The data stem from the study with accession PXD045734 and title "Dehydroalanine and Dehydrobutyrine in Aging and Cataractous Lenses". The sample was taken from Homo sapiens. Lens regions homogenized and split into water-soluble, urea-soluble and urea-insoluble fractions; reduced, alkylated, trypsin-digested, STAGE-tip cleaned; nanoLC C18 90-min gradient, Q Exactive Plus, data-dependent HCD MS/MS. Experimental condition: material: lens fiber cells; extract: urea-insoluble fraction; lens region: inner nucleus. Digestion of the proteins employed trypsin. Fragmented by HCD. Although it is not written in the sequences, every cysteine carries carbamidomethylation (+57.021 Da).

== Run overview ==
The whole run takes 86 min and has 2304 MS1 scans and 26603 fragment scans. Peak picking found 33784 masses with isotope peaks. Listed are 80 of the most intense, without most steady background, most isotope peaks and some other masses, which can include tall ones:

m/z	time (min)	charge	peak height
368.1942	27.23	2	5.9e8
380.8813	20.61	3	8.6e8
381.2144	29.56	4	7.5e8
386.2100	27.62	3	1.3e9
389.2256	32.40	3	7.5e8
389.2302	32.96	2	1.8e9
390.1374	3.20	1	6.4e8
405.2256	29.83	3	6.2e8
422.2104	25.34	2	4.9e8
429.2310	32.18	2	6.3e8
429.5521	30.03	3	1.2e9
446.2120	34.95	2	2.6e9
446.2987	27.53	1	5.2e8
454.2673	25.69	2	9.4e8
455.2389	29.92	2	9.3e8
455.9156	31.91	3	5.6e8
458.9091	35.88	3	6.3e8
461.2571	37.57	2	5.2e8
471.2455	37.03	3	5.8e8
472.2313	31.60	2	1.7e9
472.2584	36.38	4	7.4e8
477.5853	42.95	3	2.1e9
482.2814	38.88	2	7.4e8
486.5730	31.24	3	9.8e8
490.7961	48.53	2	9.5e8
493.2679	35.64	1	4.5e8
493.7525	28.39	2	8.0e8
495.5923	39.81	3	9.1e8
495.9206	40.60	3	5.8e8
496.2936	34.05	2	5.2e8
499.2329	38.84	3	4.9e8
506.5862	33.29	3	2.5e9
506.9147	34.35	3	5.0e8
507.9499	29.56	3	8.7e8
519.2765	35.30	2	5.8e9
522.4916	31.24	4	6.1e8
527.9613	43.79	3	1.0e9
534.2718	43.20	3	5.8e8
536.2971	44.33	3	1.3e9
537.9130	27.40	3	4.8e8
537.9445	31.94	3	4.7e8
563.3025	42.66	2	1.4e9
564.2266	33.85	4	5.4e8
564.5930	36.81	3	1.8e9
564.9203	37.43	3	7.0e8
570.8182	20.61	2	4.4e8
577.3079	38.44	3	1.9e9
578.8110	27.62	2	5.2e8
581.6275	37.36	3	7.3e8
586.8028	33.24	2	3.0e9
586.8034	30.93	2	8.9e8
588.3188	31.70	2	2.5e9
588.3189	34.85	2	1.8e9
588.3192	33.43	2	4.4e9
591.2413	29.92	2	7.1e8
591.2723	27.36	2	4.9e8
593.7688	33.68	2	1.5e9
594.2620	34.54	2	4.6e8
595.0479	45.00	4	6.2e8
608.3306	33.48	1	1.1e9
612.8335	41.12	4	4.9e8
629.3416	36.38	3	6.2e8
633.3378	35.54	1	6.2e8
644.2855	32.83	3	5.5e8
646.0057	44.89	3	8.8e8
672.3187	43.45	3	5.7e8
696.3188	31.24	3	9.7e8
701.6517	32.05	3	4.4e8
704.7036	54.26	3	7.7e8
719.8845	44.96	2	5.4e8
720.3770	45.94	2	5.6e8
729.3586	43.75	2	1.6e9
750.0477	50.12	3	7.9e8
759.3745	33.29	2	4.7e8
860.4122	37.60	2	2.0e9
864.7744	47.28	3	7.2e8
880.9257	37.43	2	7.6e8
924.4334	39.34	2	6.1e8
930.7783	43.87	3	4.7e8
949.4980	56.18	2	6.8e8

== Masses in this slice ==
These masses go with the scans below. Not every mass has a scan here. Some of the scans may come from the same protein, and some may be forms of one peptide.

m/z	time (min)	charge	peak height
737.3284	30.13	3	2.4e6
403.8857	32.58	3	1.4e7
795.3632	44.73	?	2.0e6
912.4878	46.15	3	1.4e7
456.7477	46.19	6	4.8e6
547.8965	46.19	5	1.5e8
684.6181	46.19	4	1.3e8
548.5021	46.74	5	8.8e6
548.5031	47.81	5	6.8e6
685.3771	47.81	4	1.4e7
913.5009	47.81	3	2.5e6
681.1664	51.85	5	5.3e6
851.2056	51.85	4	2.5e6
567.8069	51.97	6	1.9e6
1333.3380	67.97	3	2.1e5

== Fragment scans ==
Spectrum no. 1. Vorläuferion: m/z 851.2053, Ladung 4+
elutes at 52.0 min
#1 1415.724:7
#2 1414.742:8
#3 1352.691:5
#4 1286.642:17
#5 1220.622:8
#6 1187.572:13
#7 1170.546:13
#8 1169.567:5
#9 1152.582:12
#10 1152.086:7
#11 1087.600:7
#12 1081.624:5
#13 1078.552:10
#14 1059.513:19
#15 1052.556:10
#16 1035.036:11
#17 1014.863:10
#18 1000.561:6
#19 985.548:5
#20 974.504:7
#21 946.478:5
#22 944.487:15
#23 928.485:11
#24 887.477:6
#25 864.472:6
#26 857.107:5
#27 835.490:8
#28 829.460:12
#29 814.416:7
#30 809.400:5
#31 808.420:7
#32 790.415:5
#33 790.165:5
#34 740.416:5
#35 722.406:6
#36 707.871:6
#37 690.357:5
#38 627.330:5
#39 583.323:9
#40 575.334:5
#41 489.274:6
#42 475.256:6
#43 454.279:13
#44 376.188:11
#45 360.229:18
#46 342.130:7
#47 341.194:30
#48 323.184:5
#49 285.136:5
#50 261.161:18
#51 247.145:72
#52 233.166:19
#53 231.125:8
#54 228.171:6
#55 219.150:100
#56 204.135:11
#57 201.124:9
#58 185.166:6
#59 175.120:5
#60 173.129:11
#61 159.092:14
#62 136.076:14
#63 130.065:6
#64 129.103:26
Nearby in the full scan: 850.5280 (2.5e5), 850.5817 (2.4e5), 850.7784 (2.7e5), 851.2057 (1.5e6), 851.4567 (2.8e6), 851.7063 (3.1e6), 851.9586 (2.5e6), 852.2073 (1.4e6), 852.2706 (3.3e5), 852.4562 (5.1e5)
Fragment matches: y2 +GK 204.135, y3 +H 341.194, y4 +I 454.279, y5 +E 583.323, y7 +FV 829.460, y8 +D 944.487, y9 +D 1059.513, y10 +Q 1187.572, y11 +V 1286.642, y12 +K 1414.742, y12^2+ 707.871, y15^2+ +LTV 864.472, y18^2+ +PED 1035.036, y18^3+ 690.357, y19^2+ +S 1078.552, y20^2+ +F 1152.086, y21^2+ +H 1220.622, y26^3+ 1014.863, y27^3+ +I 1052.556, b2 +FV 247.145, b3 +I 360.229, y1-H2O 129.103, y3-H2O 323.184, y10-H2O 1169.567, y10-NH3 1170.546, b9-H2O 1081.624, a2 219.150, int TV-CO 173.129, int TV 201.124, int VK 228.171, int IF-CO 233.166, int IF 261.161, int HF 285.136, int PED 342.130, int FLD 376.188, int FLDV 475.256, int IFLD 489.274, y20^2+ isotope 1152.582
What it could be:
* FVIFLDVKHFSPEDLTVKVQDDFVEIHGK, 99%
Source protein: Alpha-crystallin A chain (CRYAA, P02489)

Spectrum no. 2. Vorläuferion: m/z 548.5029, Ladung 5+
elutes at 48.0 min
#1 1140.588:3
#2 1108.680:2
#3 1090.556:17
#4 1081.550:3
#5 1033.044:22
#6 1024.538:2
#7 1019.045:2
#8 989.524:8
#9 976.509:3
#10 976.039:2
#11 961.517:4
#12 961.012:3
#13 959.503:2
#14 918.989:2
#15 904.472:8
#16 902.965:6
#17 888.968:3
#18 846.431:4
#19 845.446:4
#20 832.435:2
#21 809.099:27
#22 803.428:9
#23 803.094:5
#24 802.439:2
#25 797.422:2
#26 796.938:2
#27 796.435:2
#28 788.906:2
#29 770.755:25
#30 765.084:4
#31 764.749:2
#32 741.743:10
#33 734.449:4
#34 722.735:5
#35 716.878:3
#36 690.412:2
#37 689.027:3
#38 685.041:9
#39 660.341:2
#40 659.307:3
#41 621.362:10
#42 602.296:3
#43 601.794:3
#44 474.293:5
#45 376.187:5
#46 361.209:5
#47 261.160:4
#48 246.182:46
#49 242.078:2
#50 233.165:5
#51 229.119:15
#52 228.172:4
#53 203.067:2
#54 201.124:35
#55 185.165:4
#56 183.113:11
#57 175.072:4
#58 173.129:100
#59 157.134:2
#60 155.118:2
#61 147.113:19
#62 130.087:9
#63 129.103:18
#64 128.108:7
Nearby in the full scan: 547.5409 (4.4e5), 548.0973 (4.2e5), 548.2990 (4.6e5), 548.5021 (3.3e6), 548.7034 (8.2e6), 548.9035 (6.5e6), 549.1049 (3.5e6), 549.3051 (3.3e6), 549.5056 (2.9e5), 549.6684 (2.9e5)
Fragment matches: y1 +K 147.113, y2 +V 246.182, y3 +D 361.209, y4 +L 474.293, y5 +F 621.362, y6 +I 734.449, y9 +KFV 1108.680, y11^2+ +RD 690.412, y17^3+ 685.041, y18^3+ +I 722.735, y19^3+ +G 741.743, y20^3+ +S 770.755, y21^3+ +D 809.099, b2 +TV 201.124, y1-H2O 129.103, y1-NH3 130.087, y2-H2O 228.172, b2-H2O 183.113, b11-NH3 1140.588, a2 173.129, int DS-CO 175.072, int DS 203.067, int LD 229.119, int IF-CO 233.165, int IF 261.160, int FLD 376.187
What it could be:
* TVLDSGISEVRSDRDKFVIFLDVK, 99%
Source protein: Alpha-crystallin A chain (CRYAA, P02489)

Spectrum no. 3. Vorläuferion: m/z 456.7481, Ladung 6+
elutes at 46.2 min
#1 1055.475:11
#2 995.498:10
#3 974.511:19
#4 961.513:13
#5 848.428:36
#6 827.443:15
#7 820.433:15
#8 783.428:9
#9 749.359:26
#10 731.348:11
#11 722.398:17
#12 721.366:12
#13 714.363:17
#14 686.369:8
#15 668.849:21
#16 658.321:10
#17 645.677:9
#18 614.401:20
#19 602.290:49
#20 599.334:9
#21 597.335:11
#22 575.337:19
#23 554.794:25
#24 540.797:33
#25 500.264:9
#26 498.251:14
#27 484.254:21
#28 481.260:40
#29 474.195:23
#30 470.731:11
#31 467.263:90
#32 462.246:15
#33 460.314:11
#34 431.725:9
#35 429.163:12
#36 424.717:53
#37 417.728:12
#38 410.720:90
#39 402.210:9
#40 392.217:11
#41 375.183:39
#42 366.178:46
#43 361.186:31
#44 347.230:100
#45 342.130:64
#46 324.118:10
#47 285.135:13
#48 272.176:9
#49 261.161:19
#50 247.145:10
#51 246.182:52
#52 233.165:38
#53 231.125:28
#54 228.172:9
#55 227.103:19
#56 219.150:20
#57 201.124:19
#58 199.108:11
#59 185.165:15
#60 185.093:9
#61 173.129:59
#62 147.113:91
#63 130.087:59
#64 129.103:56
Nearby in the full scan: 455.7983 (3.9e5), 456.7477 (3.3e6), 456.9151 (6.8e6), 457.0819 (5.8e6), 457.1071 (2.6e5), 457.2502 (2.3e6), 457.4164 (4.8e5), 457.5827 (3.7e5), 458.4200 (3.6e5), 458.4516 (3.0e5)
Fragment matches: y1 +K 147.113, y2 +V 246.182, y3 +T 347.230, y4 +L 460.314, y5 +D 575.337, y12^3+ 467.263, b4 474.195, b5 +K 602.290, b6 +F 749.359, b6^2+ 375.183, b7 +V 848.428, b7^2+ 424.717, b8 +I 961.513, b8^2+ 481.260, b9^2+ +F 554.794, b11^2+ +LD 668.849, b16^3+ 645.677, y1-H2O 129.103, y1-NH3 130.087, y2-H2O 228.172, y6-H2O 686.369, y7-H2O 783.428, y7-H2O^2+ 392.217, b6-H2O 731.348, b6-H2O^2+ 366.178, a6 721.366, a7 820.433, int TV-CO 173.129, int SP 185.093, int PE-CO 199.108, int TV 201.124, int FV-CO 219.150, int PE 227.103, int IF-CO 233.165, int FV 247.145, int IF 261.161, int HF 285.135, int PED-H2O 324.118, int PED 342.130, int SPED 429.163, int KHFS 500.264
What it could be:
* SDRDKFVIFLDVKHFSPEDLTVK, 99%
Source protein: Alpha-crystallin A chain (CRYAA, P02489)

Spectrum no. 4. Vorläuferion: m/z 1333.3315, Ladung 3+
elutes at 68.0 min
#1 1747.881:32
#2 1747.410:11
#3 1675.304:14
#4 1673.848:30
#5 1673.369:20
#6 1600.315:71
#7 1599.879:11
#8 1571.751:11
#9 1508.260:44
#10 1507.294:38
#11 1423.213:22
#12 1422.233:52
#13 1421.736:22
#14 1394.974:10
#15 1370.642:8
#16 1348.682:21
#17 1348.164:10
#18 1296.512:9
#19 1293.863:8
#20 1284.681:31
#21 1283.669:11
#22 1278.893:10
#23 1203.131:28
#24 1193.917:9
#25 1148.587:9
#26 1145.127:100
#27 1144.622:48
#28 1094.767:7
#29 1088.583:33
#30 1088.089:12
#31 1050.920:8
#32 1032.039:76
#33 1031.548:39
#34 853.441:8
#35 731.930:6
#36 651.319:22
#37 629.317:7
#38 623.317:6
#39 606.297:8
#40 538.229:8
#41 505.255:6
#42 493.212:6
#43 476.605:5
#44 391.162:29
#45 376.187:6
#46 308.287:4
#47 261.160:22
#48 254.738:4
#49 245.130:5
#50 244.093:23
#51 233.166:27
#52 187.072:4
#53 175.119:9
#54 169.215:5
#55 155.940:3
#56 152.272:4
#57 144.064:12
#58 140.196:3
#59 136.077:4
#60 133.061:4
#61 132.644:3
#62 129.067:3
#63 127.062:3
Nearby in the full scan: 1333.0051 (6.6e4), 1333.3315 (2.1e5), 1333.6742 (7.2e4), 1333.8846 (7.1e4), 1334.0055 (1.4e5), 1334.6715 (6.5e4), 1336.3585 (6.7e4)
Fragment matches: y1 +R 175.119, y14^2+ 853.441, y17^2+ +PFL 1032.039, y18^2+ +L 1088.583, y19^2+ +L 1145.127, y22^2+ +EYD 1348.682, y23^2+ +F 1422.233, y25^2+ +GL 1507.294, y27^2+ +GE 1600.315, y29^2+ +FF 1747.410, b2 +LF 261.160, b3 +D 376.187, b5 +QF 651.319, b28^2+ 1673.848, a2 233.166, int GE 187.072, int DQ 244.093, int PF 245.130, int FDQ 391.162, imm(Y) 136.077
What it could be:
* LFDQFFGEGLFEYDLLPFLSSTISPYYRQ[Deamidated]SLFR picked at isotope +1, 90%
Source protein: Alpha-crystallin A chain (CRYAA, P02489)

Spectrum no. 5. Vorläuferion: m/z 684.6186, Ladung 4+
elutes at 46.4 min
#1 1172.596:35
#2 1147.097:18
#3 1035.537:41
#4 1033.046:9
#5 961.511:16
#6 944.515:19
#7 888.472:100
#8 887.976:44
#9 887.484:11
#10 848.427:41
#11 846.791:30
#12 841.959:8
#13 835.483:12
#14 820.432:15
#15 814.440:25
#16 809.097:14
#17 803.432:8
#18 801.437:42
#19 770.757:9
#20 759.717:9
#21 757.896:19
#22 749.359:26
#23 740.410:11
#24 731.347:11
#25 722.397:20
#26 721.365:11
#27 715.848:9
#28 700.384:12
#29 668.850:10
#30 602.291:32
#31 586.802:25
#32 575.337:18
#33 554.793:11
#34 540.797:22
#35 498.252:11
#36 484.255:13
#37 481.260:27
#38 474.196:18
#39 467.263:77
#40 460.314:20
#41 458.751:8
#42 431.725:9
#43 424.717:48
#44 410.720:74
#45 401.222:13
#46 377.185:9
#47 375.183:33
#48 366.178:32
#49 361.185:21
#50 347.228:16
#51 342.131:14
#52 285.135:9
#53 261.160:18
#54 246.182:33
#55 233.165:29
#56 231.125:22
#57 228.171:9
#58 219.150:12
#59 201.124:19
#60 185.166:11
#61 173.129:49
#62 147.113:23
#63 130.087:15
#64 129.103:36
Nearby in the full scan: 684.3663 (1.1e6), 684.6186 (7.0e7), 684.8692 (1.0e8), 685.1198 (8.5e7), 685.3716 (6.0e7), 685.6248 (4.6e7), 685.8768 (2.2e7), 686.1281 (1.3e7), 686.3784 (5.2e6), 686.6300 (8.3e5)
Same neutral mass as scan 3, at another charge and at about the same time. Shared peaks include that scan's b9^2+, b11^2+, y1, y2, y3, y4, y5 and y12^3+.
Fragment matches: y1 +K 147.113, y2 +V 246.182, y3 +T 347.228, y4 +L 460.314, y5 +D 575.337, y7 +PE 801.437, y7^2+ 401.222, y8 +S 888.472, y9 +F 1035.537, y10 +H 1172.596, y10^2+ 586.802, y12^2+ +VK 700.384, y12^3+ 467.263, y13^2+ +D 757.896, y14^2+ +L 814.440, y15^2+ +F 887.976, y16^2+ +I 944.515, b4 474.196, b5 +K 602.291, b6 +F 749.359, b6^2+ 375.183, b7 +V 848.427, b7^2+ 424.717, b8 +I 961.511, b8^2+ 481.260, b9^2+ +F 554.793, b11^2+ +LD 668.850, y1-H2O 129.103, y1-NH3 130.087, y2-H2O 228.171, b6-H2O 731.347, b6-H2O^2+ 366.178, b14-H2O^2+ 841.959, a6 721.365, a7 820.432, int TV-CO 173.129, int TV 201.124, int IF-CO 233.165, int IF 261.160, int HF 285.135, int PED 342.131
What it could be:
* SDRDKFVIFLDVKHFSPEDLTVK, 99%
Source protein: Alpha-crystallin A chain (CRYAA, P02489)

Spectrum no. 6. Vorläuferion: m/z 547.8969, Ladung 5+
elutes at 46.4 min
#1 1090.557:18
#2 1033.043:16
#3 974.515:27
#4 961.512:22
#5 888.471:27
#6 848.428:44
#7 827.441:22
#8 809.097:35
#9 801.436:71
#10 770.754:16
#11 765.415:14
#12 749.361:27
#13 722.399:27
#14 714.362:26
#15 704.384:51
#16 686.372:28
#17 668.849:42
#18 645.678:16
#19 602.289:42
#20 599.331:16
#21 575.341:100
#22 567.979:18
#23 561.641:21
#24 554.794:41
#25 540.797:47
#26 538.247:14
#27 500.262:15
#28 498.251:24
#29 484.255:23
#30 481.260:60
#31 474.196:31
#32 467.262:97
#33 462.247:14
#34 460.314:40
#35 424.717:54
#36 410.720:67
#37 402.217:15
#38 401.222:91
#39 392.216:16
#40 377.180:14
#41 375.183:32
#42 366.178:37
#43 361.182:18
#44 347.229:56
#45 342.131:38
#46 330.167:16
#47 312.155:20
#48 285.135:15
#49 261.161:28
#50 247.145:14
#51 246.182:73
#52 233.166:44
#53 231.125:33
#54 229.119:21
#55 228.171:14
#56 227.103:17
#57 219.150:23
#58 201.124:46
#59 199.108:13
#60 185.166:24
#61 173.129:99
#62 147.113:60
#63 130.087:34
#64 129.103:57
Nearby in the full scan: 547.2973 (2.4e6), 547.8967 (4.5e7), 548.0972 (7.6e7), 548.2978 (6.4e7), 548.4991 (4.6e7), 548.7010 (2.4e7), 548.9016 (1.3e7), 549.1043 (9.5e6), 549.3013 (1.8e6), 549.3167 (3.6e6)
The same neutral mass as scan 5, in a different charge state and at about the same time. Shared peaks include that scan's y2, y3, y4, y5, y7, y7^2+, y8 and y12^3+.
Fragment matches: y1 +K 147.113, y2 +V 246.182, y3 +T 347.229, y4 +L 460.314, y5 +D 575.341, y6 +E 704.384, y7 +P 801.436, y7^2+ 401.222, y8 +S 888.471, y12^3+ 467.262, b4 474.196, b5 +K 602.289, b6 +F 749.361, b6^2+ 375.183, b7 +V 848.428, b7^2+ 424.717, b8 +I 961.512, b8^2+ 481.260, b9^2+ +F 554.794, b11^2+ +LD 668.849, b16^3+ 645.678, y1-H2O 129.103, y1-NH3 130.087, y2-H2O 228.171, y6-H2O 686.372, y7-H2O^2+ 392.216, b6-H2O^2+ 366.178, int TV-CO 173.129, int PE-CO 199.108, int TV 201.124, int FV-CO 219.150, int PE 227.103, int LD 229.119, int IF-CO 233.166, int FV 247.145, int IF 261.161, int HF 285.135, int DLT-H2O 312.155, int DLT 330.167, int PED 342.131, int KHFS 500.262
What it could be:
* SDRDKFVIFLDVKHFSPEDLTVK, 99%
Source protein: Alpha-crystallin A chain (CRYAA, P02489)

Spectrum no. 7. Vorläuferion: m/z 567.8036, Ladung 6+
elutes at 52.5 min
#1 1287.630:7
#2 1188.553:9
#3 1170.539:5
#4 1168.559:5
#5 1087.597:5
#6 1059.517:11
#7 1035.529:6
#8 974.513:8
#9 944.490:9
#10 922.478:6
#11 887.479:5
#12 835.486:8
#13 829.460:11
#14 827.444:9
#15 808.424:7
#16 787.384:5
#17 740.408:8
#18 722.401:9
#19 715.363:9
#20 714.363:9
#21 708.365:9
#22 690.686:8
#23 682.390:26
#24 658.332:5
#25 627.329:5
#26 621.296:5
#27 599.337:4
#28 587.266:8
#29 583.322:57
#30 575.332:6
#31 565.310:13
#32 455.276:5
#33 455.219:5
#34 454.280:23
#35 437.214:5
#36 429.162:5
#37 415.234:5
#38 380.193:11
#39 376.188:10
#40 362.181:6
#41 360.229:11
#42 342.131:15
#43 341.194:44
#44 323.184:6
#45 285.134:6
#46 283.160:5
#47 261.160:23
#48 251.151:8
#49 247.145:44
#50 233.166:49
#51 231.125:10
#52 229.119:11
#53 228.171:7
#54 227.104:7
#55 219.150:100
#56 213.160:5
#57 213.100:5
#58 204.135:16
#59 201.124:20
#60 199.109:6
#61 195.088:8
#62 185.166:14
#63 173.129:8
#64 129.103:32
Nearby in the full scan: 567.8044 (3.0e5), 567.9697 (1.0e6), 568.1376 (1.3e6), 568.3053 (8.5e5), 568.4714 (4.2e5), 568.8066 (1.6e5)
Same neutral mass as scan 1, in a different charge state and at about the same time. The peaks in common include that scan's b3, y2, y3, y4, y5, y7, y8 and y9.
Fragment matches: y2 +GK 204.135, y3 +H 341.194, y4 +I 454.280, y5 +E 583.322, y6 +V 682.390, y7 +F 829.460, y7^2+ 415.234, y8 +D 944.490, y9 +D 1059.517, b2 +FV 247.145, b3 +I 360.229, y1-H2O 129.103, y3-H2O 323.184, y5-H2O 565.310, y5-H2O^2+ 283.160, y10-NH3 1170.539, a2 219.150, int TV-CO 173.129, int VI-CO 185.166, int HG 195.088, int PE-CO 199.109, int TV 201.124, int VI 213.160, int PE 227.104, int VK 228.171, int LD 229.119, int IF-CO 233.166, int IH 251.151, int IF 261.160, int HF 285.134, int PED 342.131, int FLD 376.188, int EIH 380.193, int SPED 429.162, int EIHG 437.214, int PEDL 455.219
What it could be:
* FVIFLDVKHFSPEDLTVKVQDDFVEIHGK, 90%
Source protein: Alpha-crystallin A chain (CRYAA, P02489)

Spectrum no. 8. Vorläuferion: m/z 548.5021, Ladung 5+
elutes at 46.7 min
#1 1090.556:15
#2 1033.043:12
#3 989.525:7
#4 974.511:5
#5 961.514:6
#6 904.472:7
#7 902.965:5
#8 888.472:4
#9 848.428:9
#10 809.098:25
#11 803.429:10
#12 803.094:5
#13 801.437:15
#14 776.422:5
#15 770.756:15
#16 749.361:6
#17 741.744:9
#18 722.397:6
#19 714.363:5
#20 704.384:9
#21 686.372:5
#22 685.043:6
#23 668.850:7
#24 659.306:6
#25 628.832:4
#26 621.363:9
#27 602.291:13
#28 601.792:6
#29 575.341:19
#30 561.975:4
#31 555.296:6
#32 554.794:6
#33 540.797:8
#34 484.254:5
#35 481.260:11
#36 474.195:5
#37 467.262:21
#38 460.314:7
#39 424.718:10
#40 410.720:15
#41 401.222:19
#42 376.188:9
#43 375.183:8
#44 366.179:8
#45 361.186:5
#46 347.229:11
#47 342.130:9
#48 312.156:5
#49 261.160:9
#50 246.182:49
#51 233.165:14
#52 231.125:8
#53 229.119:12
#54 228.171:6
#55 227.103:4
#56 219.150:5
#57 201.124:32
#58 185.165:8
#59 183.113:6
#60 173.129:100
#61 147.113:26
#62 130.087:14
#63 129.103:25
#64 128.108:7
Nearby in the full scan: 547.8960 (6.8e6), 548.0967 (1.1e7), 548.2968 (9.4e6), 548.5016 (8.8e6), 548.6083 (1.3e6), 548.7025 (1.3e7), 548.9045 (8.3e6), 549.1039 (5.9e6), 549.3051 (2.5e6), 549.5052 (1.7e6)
The same precursor as scan 2. Recurring here: scan 2's b2, y1, y2, y5, y17^3+, y19^3+, y20^3+ and y21^3+.
Fragment matches: y1 +K 147.113, y2 +V 246.182, y5 +FLD 621.363, y17^3+ 685.043, y19^3+ +GI 741.744, y20^3+ +S 770.756, y21^3+ +D 809.098, b2 +TV 201.124, b7 686.372, y1-H2O 129.103, y1-NH3 130.087, y2-H2O 228.171, b2-H2O 183.113, a2 173.129, int FLD 376.188, int SDRD 474.195
What it could be:
* TVLDSGISEVRSDRDKFVIFLDVK, 90%
Source protein: Alpha-crystallin A chain (CRYAA, P02489)

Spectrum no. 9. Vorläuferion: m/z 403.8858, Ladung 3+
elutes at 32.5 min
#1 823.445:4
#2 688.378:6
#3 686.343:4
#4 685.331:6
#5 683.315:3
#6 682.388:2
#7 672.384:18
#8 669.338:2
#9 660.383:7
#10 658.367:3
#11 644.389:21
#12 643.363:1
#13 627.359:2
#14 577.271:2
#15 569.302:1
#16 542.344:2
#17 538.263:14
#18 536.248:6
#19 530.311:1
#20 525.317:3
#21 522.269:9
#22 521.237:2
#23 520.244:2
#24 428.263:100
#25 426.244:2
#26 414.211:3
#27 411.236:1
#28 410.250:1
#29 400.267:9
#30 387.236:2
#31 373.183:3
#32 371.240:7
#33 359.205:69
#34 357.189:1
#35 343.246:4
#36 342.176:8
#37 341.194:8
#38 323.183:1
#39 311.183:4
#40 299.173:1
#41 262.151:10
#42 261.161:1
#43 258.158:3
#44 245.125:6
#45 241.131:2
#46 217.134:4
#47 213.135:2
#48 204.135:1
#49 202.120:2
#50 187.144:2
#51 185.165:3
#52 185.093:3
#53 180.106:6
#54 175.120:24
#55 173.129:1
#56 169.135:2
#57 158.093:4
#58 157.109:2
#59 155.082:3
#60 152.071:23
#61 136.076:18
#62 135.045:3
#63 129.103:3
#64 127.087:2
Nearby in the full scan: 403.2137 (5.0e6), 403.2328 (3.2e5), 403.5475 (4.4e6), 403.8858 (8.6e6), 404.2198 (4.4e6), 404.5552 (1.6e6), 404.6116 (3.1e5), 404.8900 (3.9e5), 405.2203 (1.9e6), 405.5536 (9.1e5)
Fragment matches: no assignments
What it could be: no peptide assigned

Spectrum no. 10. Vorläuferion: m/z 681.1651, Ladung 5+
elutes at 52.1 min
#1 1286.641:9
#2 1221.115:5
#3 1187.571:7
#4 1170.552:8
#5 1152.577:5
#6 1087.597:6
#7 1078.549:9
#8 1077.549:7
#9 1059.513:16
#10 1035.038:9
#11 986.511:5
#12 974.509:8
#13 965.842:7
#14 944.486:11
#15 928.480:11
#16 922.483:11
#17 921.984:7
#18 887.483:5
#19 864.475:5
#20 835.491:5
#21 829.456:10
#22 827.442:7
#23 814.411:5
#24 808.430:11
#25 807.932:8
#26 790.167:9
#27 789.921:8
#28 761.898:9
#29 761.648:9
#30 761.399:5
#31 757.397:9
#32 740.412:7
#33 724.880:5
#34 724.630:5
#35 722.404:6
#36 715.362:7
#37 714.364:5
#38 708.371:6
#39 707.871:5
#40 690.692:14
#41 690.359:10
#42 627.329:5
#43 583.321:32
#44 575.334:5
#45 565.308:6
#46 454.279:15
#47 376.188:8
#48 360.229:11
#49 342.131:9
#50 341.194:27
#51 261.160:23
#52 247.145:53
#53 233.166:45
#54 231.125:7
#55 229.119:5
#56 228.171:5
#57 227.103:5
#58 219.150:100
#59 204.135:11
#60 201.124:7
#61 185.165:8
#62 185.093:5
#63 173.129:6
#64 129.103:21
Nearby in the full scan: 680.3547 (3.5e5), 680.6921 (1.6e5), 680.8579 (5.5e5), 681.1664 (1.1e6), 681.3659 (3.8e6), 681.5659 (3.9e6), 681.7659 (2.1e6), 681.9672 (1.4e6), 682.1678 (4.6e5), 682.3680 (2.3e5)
Same neutral mass as scan 1, in a different charge state and at about the same time. Shared peaks include scan 1's y9, y10, y11, y12^2+, y15^2+, y18^2+, y18^3+ and y19^2+.
Fragment matches: y2 +GK 204.135, y3 +H 341.194, y4 +I 454.279, y5 +E 583.321, y7 +FV 829.456, y8 +D 944.486, y9 +D 1059.513, y10 +Q 1187.571, y11 +V 1286.641, y12^2+ +K 707.871, y14^2+ +TV 807.932, y15^2+ +L 864.475, y16^2+ +D 921.984, y17^2+ +E 986.511, y18^2+ +P 1035.038, y18^3+ 690.359, y19^2+ +S 1078.549, y25^3+ 965.842, b2 +FV 247.145, b3 +I 360.229, y1-H2O 129.103, y5-H2O 565.308, y10-NH3 1170.552, a2 219.150, int TV-CO 173.129, int SP 185.093, int TV 201.124, int PE 227.103, int VK 228.171, int LD 229.119, int IF-CO 233.166, int IF 261.160, int PED 342.131, int FLD 376.188, y18^3+ isotope 690.692, y12^2+ isotope 708.371, y14^2+ isotope 808.430, y16^2+ isotope 922.483
What it could be:
* FVIFLDVKHFSPEDLTVKVQDDFVEIHGK, 99%
Source protein: Alpha-crystallin A chain (CRYAA, P02489)

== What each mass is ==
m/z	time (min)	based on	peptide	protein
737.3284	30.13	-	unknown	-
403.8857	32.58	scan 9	unknown	-
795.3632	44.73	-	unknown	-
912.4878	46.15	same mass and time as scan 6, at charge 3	SDRDKFVIFLDVKHFSPEDLTVK	CRYAA
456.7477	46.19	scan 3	SDRDKFVIFLDVKHFSPEDLTVK	CRYAA
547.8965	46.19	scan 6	SDRDKFVIFLDVKHFSPEDLTVK	CRYAA
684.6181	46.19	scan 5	SDRDKFVIFLDVKHFSPEDLTVK	CRYAA
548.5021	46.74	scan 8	TVLDSGISEVRSDRDKFVIFLDVK	CRYAA
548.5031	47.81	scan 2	TVLDSGISEVRSDRDKFVIFLDVK	CRYAA
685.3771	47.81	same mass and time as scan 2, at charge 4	TVLDSGISEVRSDRDKFVIFLDVK	CRYAA
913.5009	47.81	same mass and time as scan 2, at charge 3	TVLDSGISEVRSDRDKFVIFLDVK	CRYAA
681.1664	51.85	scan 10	FVIFLDVKHFSPEDLTVKVQDDFVEIHGK	CRYAA
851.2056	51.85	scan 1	FVIFLDVKHFSPEDLTVKVQDDFVEIHGK	CRYAA
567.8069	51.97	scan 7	FVIFLDVKHFSPEDLTVKVQDDFVEIHGK	CRYAA
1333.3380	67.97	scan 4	LFDQFFGEGLFEYDLLPFLSSTISPYYRQ[Deamidated]SLFR picked at isotope +1	CRYAA

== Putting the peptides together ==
- Scans 1, 2, 3, 4, 5, 6, 7, 8 and 10: 4 peptides of Alpha-crystallin A chain (CRYAA, P02489). These scans cover residues 22-99 of its 173 residues.